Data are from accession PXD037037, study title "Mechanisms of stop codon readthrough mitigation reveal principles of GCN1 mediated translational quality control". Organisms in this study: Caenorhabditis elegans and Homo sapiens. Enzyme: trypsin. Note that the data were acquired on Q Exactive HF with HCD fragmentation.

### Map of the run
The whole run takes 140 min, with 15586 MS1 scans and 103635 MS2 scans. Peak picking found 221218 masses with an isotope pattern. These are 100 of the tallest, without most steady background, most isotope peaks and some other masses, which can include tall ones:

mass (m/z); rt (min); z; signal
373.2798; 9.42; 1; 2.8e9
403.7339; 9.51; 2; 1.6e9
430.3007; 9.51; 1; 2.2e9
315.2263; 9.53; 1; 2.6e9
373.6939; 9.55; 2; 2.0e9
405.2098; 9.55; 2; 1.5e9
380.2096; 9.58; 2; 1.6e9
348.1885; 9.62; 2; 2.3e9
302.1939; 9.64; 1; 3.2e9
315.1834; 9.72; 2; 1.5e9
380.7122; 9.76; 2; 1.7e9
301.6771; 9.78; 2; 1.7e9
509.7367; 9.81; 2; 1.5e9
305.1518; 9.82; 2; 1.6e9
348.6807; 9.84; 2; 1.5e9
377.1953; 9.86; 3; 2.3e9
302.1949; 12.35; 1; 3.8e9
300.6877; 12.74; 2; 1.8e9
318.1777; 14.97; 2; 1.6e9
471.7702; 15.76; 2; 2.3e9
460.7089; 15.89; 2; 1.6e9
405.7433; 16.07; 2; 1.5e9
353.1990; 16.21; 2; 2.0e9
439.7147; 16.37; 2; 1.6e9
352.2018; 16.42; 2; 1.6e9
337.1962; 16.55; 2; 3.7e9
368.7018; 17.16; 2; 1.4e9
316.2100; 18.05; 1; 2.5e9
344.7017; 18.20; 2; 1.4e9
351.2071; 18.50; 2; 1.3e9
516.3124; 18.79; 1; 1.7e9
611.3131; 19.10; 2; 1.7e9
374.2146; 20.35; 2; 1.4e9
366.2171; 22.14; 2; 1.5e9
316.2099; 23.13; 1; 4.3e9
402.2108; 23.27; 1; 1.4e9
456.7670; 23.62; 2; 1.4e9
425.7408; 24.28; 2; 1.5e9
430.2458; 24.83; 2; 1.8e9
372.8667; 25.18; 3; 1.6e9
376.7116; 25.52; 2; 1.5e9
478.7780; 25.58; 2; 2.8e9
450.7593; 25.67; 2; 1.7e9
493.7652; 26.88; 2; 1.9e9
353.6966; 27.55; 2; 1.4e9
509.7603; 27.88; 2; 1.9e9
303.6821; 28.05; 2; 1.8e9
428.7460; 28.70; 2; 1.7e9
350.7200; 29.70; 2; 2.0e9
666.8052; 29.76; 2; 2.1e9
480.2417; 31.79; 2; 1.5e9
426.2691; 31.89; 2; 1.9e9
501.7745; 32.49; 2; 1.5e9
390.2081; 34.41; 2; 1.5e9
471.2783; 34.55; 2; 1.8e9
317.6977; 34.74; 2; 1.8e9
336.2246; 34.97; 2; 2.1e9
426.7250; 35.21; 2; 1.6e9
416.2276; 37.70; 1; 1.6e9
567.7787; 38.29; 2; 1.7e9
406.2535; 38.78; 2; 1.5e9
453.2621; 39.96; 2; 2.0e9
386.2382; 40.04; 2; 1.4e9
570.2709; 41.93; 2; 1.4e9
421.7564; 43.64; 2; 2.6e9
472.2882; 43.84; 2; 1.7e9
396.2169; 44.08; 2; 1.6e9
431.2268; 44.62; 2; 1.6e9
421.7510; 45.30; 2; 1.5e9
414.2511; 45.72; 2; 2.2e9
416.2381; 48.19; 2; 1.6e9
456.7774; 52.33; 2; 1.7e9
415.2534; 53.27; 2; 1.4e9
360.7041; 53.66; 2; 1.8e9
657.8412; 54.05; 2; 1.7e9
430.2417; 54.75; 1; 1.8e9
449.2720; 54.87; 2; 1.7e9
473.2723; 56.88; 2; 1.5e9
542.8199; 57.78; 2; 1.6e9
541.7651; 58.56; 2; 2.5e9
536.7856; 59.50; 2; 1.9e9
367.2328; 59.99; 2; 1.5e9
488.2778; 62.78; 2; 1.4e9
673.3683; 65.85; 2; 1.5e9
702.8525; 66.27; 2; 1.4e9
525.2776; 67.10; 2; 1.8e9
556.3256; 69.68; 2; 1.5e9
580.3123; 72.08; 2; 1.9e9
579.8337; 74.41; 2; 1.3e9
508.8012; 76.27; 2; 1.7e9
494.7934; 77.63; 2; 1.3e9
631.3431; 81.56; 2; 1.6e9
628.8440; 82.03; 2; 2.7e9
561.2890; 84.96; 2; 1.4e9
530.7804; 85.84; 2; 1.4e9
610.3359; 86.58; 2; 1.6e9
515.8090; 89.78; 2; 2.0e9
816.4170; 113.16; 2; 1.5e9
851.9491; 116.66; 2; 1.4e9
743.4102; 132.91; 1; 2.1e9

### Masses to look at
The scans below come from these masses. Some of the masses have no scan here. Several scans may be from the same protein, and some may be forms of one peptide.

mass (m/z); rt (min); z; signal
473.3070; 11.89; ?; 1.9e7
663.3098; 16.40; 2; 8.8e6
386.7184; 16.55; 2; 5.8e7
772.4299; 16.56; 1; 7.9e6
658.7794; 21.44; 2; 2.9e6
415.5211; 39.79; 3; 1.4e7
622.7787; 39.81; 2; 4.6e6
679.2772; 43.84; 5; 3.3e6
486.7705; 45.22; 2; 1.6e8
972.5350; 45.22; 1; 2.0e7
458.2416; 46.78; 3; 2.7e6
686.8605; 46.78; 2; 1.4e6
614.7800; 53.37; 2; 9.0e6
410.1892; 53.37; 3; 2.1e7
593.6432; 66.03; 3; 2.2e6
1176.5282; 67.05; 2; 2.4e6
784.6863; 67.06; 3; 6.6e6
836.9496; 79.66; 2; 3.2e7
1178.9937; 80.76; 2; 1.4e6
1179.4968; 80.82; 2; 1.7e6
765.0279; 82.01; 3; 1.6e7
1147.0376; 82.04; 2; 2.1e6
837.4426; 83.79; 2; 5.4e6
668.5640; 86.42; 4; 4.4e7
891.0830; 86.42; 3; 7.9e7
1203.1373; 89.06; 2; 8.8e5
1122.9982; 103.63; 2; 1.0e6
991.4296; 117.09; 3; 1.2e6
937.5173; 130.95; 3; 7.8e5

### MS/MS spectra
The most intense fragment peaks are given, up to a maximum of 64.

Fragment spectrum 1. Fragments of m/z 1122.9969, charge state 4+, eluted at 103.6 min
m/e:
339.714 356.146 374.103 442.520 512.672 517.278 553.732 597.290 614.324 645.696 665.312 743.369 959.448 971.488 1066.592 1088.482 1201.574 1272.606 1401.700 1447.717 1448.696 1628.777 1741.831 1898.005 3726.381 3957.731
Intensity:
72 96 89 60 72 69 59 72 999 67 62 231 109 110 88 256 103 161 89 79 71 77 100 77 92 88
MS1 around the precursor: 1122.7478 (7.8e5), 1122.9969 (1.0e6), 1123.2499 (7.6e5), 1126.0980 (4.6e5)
Matches: {"SDASREELAELAQQVNPEEIQLGEDEDEDEM[+15.9949]DLEPNEVR via the M+2 peak": "40%", "SDASREELAELAQQ[+0.9840]VNPEEIQLGEDEDEDEM[+15.9949]DLEPNEVR via the M+1 peak": "5%", "SDASREELAELAQ[+0.9840]QVNPEEIQLGEDEDEDEM[+15.9949]DLEPNEVR via the M+1 peak": "5%"}
Marked peaks (best match): 356.146 internal PEE, 517.278 y4, 597.290 y5-NH3, 614.324 y5, 743.369 y6, 959.448 b9, 971.488 y8, 1088.482 b10, 1201.574 b11, 1272.606 b12, 1741.831 b16

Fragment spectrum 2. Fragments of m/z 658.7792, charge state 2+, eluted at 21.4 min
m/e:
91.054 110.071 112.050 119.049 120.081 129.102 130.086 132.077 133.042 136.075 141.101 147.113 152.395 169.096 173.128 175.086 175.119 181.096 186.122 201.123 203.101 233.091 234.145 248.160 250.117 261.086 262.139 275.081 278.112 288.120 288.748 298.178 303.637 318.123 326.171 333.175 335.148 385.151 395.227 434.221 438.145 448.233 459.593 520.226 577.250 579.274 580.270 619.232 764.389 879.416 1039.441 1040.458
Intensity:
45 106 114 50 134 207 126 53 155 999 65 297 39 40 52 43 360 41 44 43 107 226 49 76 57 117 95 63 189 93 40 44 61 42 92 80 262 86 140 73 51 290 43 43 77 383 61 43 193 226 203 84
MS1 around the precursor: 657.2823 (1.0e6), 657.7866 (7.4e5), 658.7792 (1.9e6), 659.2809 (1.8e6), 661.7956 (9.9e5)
Matches: {"YNC[+57.0215]DK[+57.0215]MIC[+57.0215]R": "75%"}
Marked peaks: 133.042 imm. C(cam), 136.075 imm. Y, 175.119 y1, 250.117 a2, 261.086 b2-NH3, 275.081 internal NC[+57.0215], 278.112 b2, 318.123 y2-NH3, 335.148 y2, 438.145 b3, 448.233 y3, 520.226 y7(2+), 577.250 y8(2+), 579.274 y4, 764.389 y5, 879.416 y6, 1039.441 y7

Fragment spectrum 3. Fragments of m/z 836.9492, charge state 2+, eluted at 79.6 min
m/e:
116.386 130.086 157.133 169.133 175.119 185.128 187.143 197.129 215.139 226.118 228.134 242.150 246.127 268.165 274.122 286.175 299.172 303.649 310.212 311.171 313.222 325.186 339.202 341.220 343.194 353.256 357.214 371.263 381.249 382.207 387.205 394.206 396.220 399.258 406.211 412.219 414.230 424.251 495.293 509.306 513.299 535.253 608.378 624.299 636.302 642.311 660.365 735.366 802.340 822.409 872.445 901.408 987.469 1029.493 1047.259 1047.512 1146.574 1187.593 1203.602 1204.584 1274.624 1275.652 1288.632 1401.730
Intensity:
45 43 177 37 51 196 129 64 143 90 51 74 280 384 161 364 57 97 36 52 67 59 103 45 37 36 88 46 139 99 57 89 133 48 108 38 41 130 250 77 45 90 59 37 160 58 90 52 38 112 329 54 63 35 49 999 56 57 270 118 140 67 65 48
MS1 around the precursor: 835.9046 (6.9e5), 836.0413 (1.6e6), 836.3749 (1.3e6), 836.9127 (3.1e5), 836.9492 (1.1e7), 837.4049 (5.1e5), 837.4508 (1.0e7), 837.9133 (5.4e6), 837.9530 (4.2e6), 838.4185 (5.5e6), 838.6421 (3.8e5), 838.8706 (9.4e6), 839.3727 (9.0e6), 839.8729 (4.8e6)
Matches: {"AITIAGVPQSVTEC[+57.0215]VK": "99%"}
Marked peaks: 130.086 y1-NH3, 157.133 a2, 169.133 internal VP-CO, 185.128 b2, 187.143 internal IT-CO, 197.129 internal VP, 215.139 internal IT, 226.118 internal PQ, 228.134 internal AGV, 242.150 internal IAG, 268.165 b3-H2O, 286.175 b3, 325.186 internal VPQ, 341.220 internal IAGV, 343.194 internal TIAG, 371.263 a4, 381.249 b4-H2O, 382.207 internal GVPQ, 399.258 b4, 406.211 y3, 412.219 internal VPQS, 509.306 b6-H2O, 535.253 y4, 608.378 b7-H2O, 636.302 y5, 642.311 internal PQSVTE, 735.366 y6, 822.409 y7, 1029.493 y9-H2O, 1047.512 y9, 1146.574 y10, 1203.602 y11, 1274.624 y12

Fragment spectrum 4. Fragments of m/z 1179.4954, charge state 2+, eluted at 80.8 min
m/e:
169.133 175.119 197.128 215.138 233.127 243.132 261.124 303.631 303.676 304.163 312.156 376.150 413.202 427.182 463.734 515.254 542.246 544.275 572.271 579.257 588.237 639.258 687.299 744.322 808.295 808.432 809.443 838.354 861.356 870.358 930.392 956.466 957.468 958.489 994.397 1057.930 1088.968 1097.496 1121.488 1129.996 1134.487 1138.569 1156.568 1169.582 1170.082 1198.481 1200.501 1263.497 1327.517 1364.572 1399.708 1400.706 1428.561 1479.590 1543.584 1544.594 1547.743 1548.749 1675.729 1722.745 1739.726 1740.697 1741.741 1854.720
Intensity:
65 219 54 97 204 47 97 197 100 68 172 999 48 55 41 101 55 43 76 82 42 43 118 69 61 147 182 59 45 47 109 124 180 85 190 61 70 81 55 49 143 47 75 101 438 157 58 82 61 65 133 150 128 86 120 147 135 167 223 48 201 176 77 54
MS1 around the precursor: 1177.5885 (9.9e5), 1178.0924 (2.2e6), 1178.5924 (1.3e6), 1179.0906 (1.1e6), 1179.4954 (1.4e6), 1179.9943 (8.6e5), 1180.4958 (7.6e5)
Matches: {"ELPYDPVDTEGFGEGGDM[+15.9949]QER via the M+1 peak": "99%"}
Marked peaks: 175.119 y1, 215.138 a2, 243.132 b2, 304.163 y2, 312.156 internal DPV, 376.150 internal PYD, 413.202 internal PVDT, 427.182 internal DPVD, 515.254 y4-CH4SO, 542.246 internal PVDTE, 572.271 internal PYDPV, 579.257 y4, 687.299 y6-CH4SO, 744.322 y7-CH4SO, 861.356 y16-H2O(2+), 870.358 y16(2+), 930.392 y9-CH4SO, 994.397 y9, 1057.930 y19(2+), 1198.481 y11, 1327.517 y12, 1364.572 y13-CH4SO, 1428.561 y13, 1479.590 y14-CH4SO, 1543.584 y14, 1544.594 y14+i, 1739.726 y16, 1854.720 y17

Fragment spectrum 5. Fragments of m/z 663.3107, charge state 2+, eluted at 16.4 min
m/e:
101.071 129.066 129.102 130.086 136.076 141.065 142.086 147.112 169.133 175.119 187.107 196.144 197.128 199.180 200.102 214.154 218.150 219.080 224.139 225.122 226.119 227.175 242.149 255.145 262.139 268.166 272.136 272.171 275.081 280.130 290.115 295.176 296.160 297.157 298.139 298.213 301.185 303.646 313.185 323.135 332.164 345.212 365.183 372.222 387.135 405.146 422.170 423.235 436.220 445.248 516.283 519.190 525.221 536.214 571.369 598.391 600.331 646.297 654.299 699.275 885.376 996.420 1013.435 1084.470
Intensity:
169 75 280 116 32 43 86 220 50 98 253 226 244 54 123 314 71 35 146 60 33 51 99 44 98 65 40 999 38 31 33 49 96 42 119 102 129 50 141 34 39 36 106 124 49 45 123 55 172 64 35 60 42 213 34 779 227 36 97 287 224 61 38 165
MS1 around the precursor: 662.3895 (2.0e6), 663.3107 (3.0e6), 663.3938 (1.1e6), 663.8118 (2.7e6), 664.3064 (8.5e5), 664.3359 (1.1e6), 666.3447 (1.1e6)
Matches: {"QLAQK[+58.0055]YNC[+57.0215]DK": "75%"}
Marked peaks: 101.071 a1, 129.102 y1-H2O, 130.086 y1-NH3, 136.076 imm. Y, 147.112 y1, 214.154 a2, 224.139 b2-H2O, 225.122 b2-NH3, 242.149 b2, 262.139 y2, 295.176 b3-H2O, 296.160 b3-NH3, 313.185 b3, 405.146 y3-NH3, 422.170 y3, 423.235 b4-H2O, 519.190 y4-NH3, 536.214 y4, 654.299 prec-H2O(2+), 699.275 y5, 885.376 y6, 1013.435 y7, 1084.470 y8

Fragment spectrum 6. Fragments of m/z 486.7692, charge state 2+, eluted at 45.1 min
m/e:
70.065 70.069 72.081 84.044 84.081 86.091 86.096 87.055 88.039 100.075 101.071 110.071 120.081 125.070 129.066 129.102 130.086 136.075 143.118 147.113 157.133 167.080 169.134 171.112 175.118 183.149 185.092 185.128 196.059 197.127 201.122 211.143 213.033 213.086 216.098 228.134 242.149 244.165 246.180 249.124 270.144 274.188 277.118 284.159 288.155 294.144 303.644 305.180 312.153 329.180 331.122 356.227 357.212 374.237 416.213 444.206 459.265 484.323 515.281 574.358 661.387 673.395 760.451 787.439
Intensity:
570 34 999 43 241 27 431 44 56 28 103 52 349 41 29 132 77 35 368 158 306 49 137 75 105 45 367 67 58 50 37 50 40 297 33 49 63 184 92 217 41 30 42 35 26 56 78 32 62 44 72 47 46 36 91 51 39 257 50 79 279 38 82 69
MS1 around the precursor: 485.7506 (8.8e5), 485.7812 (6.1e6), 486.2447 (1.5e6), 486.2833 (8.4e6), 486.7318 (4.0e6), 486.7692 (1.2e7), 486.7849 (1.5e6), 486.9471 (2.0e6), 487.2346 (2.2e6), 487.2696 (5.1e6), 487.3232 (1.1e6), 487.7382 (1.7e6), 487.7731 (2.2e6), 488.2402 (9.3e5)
Matches: {"DPVSSLQVK": "99%"}
Marked peaks: 70.065 imm. P, 72.081 imm. V, 84.044 imm. Q-NH3, 84.081 imm. K-NH3, 86.096 imm. L/I, 88.039 a1, 101.071 imm. Q, 129.102 y1-H2O, 130.086 y1-NH3, 147.113 y1, 169.134 internal PV-CO, 185.092 a2, 197.127 internal PV, 201.122 internal SL, 213.086 b2, 228.134 internal QV, 242.149 internal LQ, 244.165 y4(2+), 246.180 y2, 270.144 internal SSL-H2O, 284.159 a3, 288.155 internal SSL, 294.144 b3-H2O, 312.153 b3, 329.180 internal SLQ, 356.227 y3-H2O, 357.212 y3-NH3, 374.237 y3, 416.213 internal SSLQ, 574.358 y5, 661.387 y6, 760.451 y7

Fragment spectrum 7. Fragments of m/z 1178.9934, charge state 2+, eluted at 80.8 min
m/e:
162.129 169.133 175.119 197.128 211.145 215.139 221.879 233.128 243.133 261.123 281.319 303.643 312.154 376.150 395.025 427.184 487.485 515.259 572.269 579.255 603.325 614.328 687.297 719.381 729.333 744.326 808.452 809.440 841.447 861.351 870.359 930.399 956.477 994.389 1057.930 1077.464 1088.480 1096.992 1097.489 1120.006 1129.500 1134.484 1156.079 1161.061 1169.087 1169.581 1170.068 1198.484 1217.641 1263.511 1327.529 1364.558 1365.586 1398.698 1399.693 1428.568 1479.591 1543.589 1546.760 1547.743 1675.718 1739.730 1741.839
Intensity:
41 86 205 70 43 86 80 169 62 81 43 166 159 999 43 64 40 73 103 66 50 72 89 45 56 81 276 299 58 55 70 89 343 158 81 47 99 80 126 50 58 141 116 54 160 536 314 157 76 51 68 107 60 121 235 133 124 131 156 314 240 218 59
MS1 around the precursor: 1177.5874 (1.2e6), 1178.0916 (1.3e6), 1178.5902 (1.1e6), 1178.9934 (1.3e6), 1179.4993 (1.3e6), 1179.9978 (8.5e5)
Matches: {"ELPYDPVDTEGFGEGGDM[+15.9949]QER": "90%"}
Marked peaks: 175.119 y1, 215.139 a2, 243.133 b2, 515.259 y4-CH4SO, 579.255 y4, 744.326 y7-CH4SO, 861.351 y16-H2O(2+), 870.359 y16(2+), 994.389 y9, 1057.930 y19(2+), 1077.464 y10-CH4SO, 1134.484 y11-CH4SO, 1198.484 y11, 1327.529 y12, 1428.568 y13, 1479.591 y14-CH4SO, 1543.589 y14, 1675.718 y16-CH4SO, 1739.730 y16

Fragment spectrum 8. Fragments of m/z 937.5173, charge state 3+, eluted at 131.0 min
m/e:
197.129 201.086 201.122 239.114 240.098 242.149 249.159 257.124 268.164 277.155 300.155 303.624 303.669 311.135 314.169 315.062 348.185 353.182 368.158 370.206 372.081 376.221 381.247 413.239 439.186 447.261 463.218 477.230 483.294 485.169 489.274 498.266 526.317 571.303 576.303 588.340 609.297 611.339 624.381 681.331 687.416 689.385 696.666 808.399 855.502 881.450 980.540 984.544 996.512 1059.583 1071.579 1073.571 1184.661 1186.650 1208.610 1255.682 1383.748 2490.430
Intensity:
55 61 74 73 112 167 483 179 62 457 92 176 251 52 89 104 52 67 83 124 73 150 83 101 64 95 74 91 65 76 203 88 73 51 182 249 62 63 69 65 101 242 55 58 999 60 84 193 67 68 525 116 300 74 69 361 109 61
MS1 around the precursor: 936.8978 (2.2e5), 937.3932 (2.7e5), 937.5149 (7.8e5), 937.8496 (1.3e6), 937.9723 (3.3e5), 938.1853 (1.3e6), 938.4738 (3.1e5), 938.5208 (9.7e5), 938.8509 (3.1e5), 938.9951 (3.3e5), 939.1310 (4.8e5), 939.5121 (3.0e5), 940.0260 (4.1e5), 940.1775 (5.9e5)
Matches: {"IYVAELIQQLQQQALSEPAVVQK[+58.0055]R": "70%"}
Marked peaks: 201.086 internal AE, 201.122 internal LS, 242.149 internal IQ, 249.159 a2, 257.124 internal QQ, 268.164 internal PAV, 277.155 b2, 300.155 internal VAE, 314.169 internal AEL, 370.206 internal IQQ, 376.221 b3, 413.239 internal VAEL, 447.261 b4, 463.218 internal YVAE, 483.294 internal LIQQ, 489.274 y3, 498.266 internal QQLQ, 576.303 b5, 588.340 y4, 687.416 y5, 689.385 b6, 855.502 y7, 984.544 y8, 996.512 y17-NH3(2+), 1071.579 y9, 1184.661 y10, 1255.682 y11, 1383.748 y12

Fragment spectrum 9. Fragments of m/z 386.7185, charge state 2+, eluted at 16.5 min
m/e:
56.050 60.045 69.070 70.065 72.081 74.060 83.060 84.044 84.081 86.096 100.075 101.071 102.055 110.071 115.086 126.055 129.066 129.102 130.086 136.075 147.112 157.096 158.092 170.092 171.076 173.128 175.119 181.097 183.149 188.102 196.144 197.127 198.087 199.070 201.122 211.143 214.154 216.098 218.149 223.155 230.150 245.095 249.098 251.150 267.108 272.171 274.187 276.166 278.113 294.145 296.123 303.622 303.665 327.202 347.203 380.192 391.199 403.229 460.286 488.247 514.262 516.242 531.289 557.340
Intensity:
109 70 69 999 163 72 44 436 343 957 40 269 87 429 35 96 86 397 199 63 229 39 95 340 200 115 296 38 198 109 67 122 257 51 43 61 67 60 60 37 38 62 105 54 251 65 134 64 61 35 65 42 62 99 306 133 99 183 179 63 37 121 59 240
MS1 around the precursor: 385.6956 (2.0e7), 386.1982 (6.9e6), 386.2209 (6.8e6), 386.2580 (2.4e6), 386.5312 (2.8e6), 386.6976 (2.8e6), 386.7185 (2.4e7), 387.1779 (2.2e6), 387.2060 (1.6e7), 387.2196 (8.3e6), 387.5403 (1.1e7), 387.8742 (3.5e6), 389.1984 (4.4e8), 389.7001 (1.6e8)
Matches: {"QSPLATR": "99%"}
Marked peaks: 60.045 imm. S, 70.065 imm. P, 74.060 imm. T, 84.044 imm. Q-NH3, 86.096 imm. L/I, 101.071 a1, 158.092 y1-NH3, 175.119 y1, 188.102 a2, 198.087 b2-H2O, 199.070 b2-NH3, 216.098 b2, 276.166 y2, 296.123 b3-NH3, 347.203 y3, 460.286 y4, 557.340 y5

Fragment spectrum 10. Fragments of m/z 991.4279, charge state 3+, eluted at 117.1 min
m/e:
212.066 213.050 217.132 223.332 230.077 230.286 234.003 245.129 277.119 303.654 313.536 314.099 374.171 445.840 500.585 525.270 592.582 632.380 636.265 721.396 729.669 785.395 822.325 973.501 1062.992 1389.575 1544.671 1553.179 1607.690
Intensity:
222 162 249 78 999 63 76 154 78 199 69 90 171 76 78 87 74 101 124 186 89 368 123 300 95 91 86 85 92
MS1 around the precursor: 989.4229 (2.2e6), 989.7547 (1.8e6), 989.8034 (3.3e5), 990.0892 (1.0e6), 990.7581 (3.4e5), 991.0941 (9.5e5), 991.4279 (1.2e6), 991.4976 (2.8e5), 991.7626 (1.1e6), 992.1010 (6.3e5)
Matches: {"DNIPFEFDADSLAFDMENDPVM[+15.9949]GTHK via the M+1 peak": "60%"}
Marked peaks: 212.066 b2-H2O, 213.050 b2-NH3, 217.132 internal PF-CO, 230.077 b2, 245.129 internal PF, 277.119 internal FE, 374.171 internal PFE, 636.265 internal PFEFD, 721.396 y7-CH4SO, 785.395 y7, 1389.575 y12, 1607.690 y14

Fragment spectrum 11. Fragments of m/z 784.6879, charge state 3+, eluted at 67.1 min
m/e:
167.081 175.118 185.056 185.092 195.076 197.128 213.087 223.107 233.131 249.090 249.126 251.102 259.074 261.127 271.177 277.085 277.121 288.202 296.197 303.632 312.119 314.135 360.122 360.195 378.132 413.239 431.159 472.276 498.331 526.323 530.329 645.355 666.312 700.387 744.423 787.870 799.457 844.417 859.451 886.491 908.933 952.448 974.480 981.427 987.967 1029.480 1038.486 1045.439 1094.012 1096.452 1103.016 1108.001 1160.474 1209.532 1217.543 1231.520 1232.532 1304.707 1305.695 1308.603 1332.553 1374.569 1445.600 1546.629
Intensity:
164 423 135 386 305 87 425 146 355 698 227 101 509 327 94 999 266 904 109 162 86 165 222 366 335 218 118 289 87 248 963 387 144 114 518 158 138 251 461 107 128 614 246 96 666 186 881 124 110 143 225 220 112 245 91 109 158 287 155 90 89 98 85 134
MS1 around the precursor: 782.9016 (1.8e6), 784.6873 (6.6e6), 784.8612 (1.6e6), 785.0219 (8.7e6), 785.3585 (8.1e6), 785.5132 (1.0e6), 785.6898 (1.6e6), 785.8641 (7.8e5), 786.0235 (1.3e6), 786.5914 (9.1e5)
Matches: {"M[+15.9949]ETASELGREEEDDVDLELR": "99%"}
Marked peaks: 175.118 y1, 213.087 b2-CH4SO, 249.090 a2, 259.074 b2-H2O, 271.177 y2-NH3, 277.085 b2, 288.202 y2, 314.135 b3-CH4SO, 360.122 b3-H2O, 378.132 b3, 431.159 b4-H2O, 530.329 y4, 645.355 y5, 744.423 y6, 787.870 y13(2+), 844.417 y14(2+), 859.451 y7, 908.933 y15(2+), 952.448 y16(2+), 974.480 y8, 987.967 y17(2+), 1029.480 y18-H2O(2+), 1038.486 y18(2+), 1094.012 y19-H2O(2+), 1103.016 y19(2+), 1231.520 b11-H2O, 1232.532 b11-H2O+i

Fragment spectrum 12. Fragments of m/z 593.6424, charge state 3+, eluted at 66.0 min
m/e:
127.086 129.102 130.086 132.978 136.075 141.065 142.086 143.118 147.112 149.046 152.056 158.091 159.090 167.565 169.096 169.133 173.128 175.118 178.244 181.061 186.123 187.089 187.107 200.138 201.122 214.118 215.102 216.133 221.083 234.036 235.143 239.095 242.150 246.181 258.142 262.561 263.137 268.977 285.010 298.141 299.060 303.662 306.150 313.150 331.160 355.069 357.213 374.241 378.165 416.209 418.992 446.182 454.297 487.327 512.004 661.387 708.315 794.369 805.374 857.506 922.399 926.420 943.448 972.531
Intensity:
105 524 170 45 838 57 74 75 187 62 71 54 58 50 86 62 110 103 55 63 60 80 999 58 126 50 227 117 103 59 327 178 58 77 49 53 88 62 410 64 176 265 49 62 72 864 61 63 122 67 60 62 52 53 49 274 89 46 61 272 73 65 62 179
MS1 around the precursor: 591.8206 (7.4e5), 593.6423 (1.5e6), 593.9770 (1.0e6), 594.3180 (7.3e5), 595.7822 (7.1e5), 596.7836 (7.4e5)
Against scan 6, the neutral mass is about 806.38 Da heavier. The peaks in common include scan 6's y1, y2, y3 and y6.
Matches: {"DVYVDSKDPVSSLQVK": "99%"}
Marked peaks: 129.102 y1-H2O, 130.086 y1-NH3, 136.075 imm. Y, 147.112 y1, 187.107 a2, 215.102 b2, 246.181 y2, 313.150 internal DSK-H2O, 331.160 internal DSK, 357.213 y3-NH3, 374.241 y3, 378.165 b3, 487.327 y4, 661.387 y6, 857.506 y8, 972.531 y9

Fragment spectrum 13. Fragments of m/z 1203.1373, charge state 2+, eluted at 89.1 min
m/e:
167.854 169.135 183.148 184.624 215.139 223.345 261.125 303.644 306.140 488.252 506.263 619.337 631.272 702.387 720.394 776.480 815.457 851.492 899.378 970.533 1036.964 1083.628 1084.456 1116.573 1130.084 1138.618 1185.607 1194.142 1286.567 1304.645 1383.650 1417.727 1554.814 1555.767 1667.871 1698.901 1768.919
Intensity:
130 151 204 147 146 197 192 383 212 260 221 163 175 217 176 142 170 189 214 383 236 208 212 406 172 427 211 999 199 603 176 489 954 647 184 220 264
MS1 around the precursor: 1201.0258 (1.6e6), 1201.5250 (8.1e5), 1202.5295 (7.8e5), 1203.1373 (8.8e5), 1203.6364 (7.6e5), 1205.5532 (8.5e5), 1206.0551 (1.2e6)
Matches: {"EPPLSLTIHLTSPVVREEMEK": "90%"}
Marked peaks: 215.139 internal LT, 306.140 b3-H2O, 506.263 b5-H2O, 619.337 b6-H2O, 720.394 b7-H2O, 851.492 b8, 970.533 b9-H2O, 1083.628 b10-H2O, 1116.573 y9, 1130.084 b20(2+), 1138.618 y20(2+), 1194.142 prec-H2O(2+), 1304.645 y11, 1417.727 y12, 1667.871 y14, 1768.919 y15

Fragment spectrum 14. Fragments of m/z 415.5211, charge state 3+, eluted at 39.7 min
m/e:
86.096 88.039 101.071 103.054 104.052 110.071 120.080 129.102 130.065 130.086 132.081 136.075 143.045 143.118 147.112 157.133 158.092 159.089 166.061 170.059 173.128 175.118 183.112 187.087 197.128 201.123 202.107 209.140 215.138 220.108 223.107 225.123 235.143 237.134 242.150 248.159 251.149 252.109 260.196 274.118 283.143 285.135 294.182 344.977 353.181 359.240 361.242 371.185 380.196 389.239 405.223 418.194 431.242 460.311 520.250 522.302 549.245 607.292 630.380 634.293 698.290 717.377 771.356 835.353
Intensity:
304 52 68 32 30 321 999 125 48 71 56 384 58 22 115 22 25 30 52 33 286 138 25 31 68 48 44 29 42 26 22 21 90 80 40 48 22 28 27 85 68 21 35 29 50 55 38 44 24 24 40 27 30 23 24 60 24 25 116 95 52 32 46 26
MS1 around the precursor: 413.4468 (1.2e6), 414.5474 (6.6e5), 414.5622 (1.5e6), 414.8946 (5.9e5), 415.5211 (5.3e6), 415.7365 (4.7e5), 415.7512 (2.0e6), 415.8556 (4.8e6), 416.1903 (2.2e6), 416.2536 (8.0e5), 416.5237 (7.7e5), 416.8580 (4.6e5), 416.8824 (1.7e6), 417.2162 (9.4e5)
Matches: {"FYVHNDM[+15.9949]FR": "99%"}
Marked peaks: 88.039 imm. D, 104.052 imm. M, 110.071 imm. H, 120.080 imm. F, 136.075 imm. Y, 158.092 y1-NH3, 175.118 y1, 209.140 internal VH-CO, 237.134 internal VH, 252.109 internal HN, 283.143 a2, 405.223 y3-CH4SO, 520.250 y4-CH4SO, 549.245 y8(2+), 634.293 y5-CH4SO, 698.290 y5, 771.356 y6-CH4SO, 835.353 y6

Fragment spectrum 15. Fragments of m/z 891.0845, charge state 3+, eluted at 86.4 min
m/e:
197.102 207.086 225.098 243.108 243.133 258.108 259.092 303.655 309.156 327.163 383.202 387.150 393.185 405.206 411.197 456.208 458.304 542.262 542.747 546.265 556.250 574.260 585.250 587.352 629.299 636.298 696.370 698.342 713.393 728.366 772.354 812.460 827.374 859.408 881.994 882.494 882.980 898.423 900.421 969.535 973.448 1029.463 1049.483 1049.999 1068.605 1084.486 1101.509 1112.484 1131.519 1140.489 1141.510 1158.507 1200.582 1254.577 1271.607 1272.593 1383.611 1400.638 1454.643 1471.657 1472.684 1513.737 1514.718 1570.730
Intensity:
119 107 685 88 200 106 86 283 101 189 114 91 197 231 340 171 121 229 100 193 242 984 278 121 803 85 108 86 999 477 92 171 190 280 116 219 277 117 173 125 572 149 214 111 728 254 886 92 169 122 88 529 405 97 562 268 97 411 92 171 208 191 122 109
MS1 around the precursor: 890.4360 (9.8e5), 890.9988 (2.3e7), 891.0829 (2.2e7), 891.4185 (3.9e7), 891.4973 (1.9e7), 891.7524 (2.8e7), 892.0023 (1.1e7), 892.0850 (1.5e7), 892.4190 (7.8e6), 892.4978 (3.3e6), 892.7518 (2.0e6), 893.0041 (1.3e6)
Matches: {"HSSVYPTQEELEAVQNMVSHTER": "99%"}
Marked peaks: 197.102 a2, 207.086 b2-H2O, 225.098 b2, 243.108 internal QN, 243.133 internal EL, 258.108 internal QE, 259.092 internal EE, 309.156 internal PTQ-H2O, 327.163 internal PTQ, 383.202 a4, 387.150 internal QEE, 393.185 b4-H2O, 405.206 y3, 411.197 b4, 456.208 internal PTQE, 542.262 y4, 542.747 y9-NH3(2+), 546.265 a5, 556.250 b5-H2O, 574.260 b5, 585.250 internal PTQEE, 629.299 y5, 636.298 b11(2+), 728.366 y6, 772.354 b7, 859.408 y7, 900.421 b8, 973.448 y8, 1029.463 b9, 1049.483 y18(2+), 1084.486 y9-NH3, 1101.509 y9, 1140.489 b10-H2O, 1158.507 b10, 1200.582 y10, 1254.577 b11-NH3, 1383.611 b12-NH3, 1400.638 b12, 1454.643 b13-NH3, 1471.657 b13, 1513.737 y13, 1570.730 b14
Probable second peptide in the scan: RTGAIVDVPVGEELLGR (2+, m/z 891.00): 458.304 y4, 587.352 y5, 713.393 b7, 812.460 b8, 969.535 y9, 1068.605 y10

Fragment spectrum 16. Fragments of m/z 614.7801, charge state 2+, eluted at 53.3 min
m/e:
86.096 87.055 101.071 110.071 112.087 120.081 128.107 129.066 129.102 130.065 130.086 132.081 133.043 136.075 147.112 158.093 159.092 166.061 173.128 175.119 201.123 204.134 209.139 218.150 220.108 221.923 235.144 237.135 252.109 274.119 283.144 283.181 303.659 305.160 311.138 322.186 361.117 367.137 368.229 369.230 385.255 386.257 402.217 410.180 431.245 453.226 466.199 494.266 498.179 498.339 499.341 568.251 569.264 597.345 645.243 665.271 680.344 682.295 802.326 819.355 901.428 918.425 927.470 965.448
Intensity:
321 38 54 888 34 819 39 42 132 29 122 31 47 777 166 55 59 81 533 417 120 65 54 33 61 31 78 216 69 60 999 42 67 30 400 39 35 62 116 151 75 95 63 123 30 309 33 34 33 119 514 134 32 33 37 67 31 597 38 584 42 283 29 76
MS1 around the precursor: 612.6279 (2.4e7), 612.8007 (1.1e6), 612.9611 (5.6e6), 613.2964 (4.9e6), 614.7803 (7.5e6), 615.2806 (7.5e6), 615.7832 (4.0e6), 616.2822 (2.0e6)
Against scan 14, this peptide measures about 16.00 Da lighter. Recurring here: that scan's y1. Shifted by that mass: that scan's y5 to 682.295, y6 to 819.355.
Matches: {"FYVHNDMFR": "99%"}
Marked peaks: 87.055 imm. N, 110.071 imm. H, 112.087 imm. R-NH3, 120.081 imm. F, 136.075 imm. Y, 158.093 y1-NH3, 175.119 y1, 209.139 internal VH-CO, 237.135 internal VH, 252.109 internal HN, 283.144 a2, 305.160 y2-NH3, 311.138 b2, 322.186 y2, 361.117 internal NDM, 367.137 internal HND, 410.180 y6(2+), 453.226 y3, 466.199 internal VHND, 568.251 y4, 665.271 y5-NH3, 682.295 y5, 802.326 y6-NH3, 819.355 y6, 918.425 y7

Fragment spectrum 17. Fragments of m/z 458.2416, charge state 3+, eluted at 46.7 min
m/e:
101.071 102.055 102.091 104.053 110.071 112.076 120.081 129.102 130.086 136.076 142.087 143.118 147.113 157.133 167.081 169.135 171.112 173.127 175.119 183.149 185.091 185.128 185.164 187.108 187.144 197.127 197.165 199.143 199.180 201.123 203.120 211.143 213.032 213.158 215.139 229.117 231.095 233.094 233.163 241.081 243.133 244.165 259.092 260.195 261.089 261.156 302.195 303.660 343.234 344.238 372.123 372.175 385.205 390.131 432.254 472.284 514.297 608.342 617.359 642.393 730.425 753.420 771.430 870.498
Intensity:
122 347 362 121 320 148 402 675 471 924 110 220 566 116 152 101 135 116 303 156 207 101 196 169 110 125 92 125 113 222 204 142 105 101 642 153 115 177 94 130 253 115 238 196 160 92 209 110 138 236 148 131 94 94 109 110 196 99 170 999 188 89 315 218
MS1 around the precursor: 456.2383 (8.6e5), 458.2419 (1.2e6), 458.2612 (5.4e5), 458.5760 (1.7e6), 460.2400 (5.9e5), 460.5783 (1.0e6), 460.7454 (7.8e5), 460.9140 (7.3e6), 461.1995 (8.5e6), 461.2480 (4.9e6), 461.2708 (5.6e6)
Matches: {"IEEMVEPLREK": "98%"}
Marked peaks: 102.055 imm. E, 104.053 imm. M, 129.102 y1-H2O, 130.086 y1-NH3, 147.113 y1, 215.139 a2, 243.133 b2, 372.123 internal EEM-H2O, 372.175 b3, 390.131 internal EEM, 432.254 y3, 642.393 y5, 753.420 y6-H2O, 771.430 y6, 870.498 y7

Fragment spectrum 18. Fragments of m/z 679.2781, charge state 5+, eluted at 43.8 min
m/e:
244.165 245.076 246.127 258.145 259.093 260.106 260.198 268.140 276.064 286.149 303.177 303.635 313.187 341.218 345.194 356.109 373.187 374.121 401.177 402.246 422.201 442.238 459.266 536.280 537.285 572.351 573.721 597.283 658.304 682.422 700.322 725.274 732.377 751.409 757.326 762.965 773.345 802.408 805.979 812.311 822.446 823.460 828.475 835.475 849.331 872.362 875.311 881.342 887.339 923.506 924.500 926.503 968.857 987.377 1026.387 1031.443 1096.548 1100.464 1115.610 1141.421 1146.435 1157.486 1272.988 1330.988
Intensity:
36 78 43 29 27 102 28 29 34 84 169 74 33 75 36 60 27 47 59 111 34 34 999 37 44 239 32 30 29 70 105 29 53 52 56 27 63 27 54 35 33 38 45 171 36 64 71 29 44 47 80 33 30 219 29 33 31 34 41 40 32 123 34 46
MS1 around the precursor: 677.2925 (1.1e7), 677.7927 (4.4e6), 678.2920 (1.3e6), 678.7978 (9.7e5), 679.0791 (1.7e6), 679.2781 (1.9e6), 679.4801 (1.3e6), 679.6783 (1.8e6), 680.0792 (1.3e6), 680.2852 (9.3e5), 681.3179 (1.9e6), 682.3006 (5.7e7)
Matches: {"REDKEDEEDEEDDDVSHVDEEDC[+57.0215]LGVQR via the M+1 peak": "99%"}
Marked peaks: 245.076 internal ED, 258.145 internal KE, 259.093 internal EE, 268.140 b2-H2O, 276.064 internal DC[+57.0215], 286.149 b2, 303.177 y2, 356.109 internal EDE-H2O, 373.187 a3, 374.121 internal EDE, 401.177 b3, 402.246 y3, 442.238 y4-NH3, 459.266 y4, 572.351 y5, 573.721 b9(2+), 658.304 b5, 732.377 y6, 762.965 b19(3+), 773.345 b6, 805.979 b20(3+), 875.311 b14(2+), 887.339 b22(3+), 1031.443 b8, 1146.435 b9, 1272.988 b21(2+)

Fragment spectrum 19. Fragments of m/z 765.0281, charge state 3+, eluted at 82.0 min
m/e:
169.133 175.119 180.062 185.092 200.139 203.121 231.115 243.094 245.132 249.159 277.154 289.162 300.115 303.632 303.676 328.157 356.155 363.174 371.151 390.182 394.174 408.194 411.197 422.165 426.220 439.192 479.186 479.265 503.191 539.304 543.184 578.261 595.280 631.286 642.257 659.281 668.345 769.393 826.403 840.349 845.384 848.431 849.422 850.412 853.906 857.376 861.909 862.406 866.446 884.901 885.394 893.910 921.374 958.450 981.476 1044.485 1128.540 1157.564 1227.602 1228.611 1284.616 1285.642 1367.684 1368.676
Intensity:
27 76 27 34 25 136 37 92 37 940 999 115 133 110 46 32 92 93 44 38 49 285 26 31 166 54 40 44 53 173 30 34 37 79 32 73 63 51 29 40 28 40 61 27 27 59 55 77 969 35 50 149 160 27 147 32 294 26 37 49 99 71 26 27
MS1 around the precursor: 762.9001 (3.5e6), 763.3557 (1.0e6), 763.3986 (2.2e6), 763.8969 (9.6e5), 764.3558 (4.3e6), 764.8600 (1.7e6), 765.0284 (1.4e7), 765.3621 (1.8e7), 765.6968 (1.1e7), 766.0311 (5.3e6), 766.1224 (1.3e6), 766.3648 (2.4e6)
Matches: {"YIMVPSGNM[+15.9949]GVFDPTEIHNR": "99%"}
Marked peaks: 175.119 y1, 185.092 internal PS, 203.121 internal MV-CO, 231.115 internal MV, 245.132 internal IM, 249.159 a2, 277.154 b2, 289.162 y2, 356.155 internal PSGN, 390.182 b3-H2O, 408.194 b3, 426.220 y3, 503.191 internal PSGNM[+15.9949], 539.304 y4, 668.345 y5, 769.393 y6, 845.384 y15(2+), 848.431 y7-H2O, 849.422 y7-NH3, 861.909 y16-CH4SO(2+), 862.406 b8, 866.446 y7, 884.901 y16-H2O(2+), 885.394 y16-NH3(2+), 893.910 y16(2+), 981.476 y8, 1128.540 y9, 1227.602 y10, 1228.611 y10+i

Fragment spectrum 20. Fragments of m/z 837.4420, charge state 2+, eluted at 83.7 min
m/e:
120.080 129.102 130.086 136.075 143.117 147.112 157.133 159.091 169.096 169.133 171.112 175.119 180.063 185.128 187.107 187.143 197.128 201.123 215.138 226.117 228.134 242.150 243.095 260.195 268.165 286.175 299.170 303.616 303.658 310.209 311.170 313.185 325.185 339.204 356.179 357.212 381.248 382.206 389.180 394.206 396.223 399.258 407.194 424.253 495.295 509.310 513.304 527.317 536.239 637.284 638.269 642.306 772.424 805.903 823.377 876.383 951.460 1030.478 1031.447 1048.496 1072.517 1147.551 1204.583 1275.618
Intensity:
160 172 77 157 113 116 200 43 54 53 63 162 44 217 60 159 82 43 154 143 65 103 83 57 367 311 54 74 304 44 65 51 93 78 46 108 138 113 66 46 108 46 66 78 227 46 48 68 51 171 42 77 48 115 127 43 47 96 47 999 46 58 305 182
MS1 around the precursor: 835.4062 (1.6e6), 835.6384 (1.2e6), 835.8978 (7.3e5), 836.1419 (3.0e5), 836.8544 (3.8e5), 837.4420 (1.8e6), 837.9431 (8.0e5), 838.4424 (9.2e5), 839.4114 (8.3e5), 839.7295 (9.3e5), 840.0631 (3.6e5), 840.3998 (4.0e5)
Matches: no confident match

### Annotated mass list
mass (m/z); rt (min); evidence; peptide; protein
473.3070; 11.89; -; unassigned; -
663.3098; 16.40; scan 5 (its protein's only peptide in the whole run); QLAQK[+58.0055]YNC[+57.0215]DK (uncertain); UBA52 (or a close relative), if the peptide is right (rests on one peptide)
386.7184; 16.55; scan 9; QSPLATR; PEX14
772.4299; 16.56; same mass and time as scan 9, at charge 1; QSPLATR; PEX14
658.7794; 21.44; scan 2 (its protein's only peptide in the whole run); YNC[+57.0215]DK[+57.0215]MIC[+57.0215]R (uncertain); UBA52, if the peptide is right (rests on one peptide)
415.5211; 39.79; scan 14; FYVHNDM[+15.9949]FR; G3BP2
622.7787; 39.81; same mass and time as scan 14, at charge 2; FYVHNDM[+15.9949]FR; G3BP2
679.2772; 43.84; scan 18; REDKEDEEDEEDDDVSHVDEEDC[+57.0215]LGVQR via the M+1 peak; PEX14
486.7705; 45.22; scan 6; DPVSSLQVK; NDUFAF4
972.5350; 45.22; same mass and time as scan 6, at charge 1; DPVSSLQVK; NDUFAF4
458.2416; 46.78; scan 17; IEEMVEPLREK; UXS1
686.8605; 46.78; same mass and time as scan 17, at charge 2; IEEMVEPLREK; UXS1
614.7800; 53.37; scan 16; FYVHNDMFR; G3BP2
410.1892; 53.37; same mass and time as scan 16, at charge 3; FYVHNDMFR; G3BP2
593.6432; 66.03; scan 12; DVYVDSKDPVSSLQVK; NDUFAF4
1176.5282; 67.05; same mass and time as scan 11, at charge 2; M[+15.9949]ETASELGREEEDDVDLELR; XAB2
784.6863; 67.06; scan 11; M[+15.9949]ETASELGREEEDDVDLELR; XAB2
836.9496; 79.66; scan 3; AITIAGVPQSVTEC[+57.0215]VK; PCBP1
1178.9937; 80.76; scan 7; ELPYDPVDTEGFGEGGDM[+15.9949]QER; NOA1
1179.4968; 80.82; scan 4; ELPYDPVDTEGFGEGGDM[+15.9949]QER via the M+1 peak; NOA1
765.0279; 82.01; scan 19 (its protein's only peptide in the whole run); YIMVPSGNM[+15.9949]GVFDPTEIHNR; CNIH4 (rests on one peptide)
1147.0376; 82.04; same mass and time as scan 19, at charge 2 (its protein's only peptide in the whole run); YIMVPSGNM[+15.9949]GVFDPTEIHNR; CNIH4 (rests on one peptide)
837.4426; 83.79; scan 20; unassigned; -
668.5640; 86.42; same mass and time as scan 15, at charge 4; HSSVYPTQEELEAVQNMVSHTER; ILF3
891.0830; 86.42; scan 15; HSSVYPTQEELEAVQNMVSHTER; ILF3
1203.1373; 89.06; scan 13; EPPLSLTIHLTSPVVREEMEK; ILF3
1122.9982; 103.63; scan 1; SDASREELAELAQQVNPEEIQLGEDEDEDEM[+15.9949]DLEPNEVR via the M+2 peak (only a guess); XAB2, if the peptide is right
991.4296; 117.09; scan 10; DNIPFEFDADSLAFDMENDPVM[+15.9949]GTHK via the M+1 peak (uncertain); NOA1, if the peptide is right
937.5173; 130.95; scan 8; IYVAELIQQLQQQALSEPAVVQK[+58.0055]R (uncertain); MRPL28, if the peptide is right

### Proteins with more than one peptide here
- Scans 6 and 12: 2 peptides of NADH dehydrogenase [ubiquinone] 1 alpha subcomplex assembly factor 4 (NDUFAF4, Q9P032, Homo sapiens). These scans cover residues 67-82 of its 175 residues.
- Scans 9 and 18: 2 peptides of Peroxisomal membrane protein PEX14 (PEX14, O75381, Homo sapiens). These scans cover residues 43-49 and 320-347 of its 377 residues.
- Scans 13 and 15: 2 peptides of Interleukin enhancer-binding factor 3 (ILF3, Q12906, Homo sapiens). These scans cover residues 18-40 and 162-182 of its 894 residues.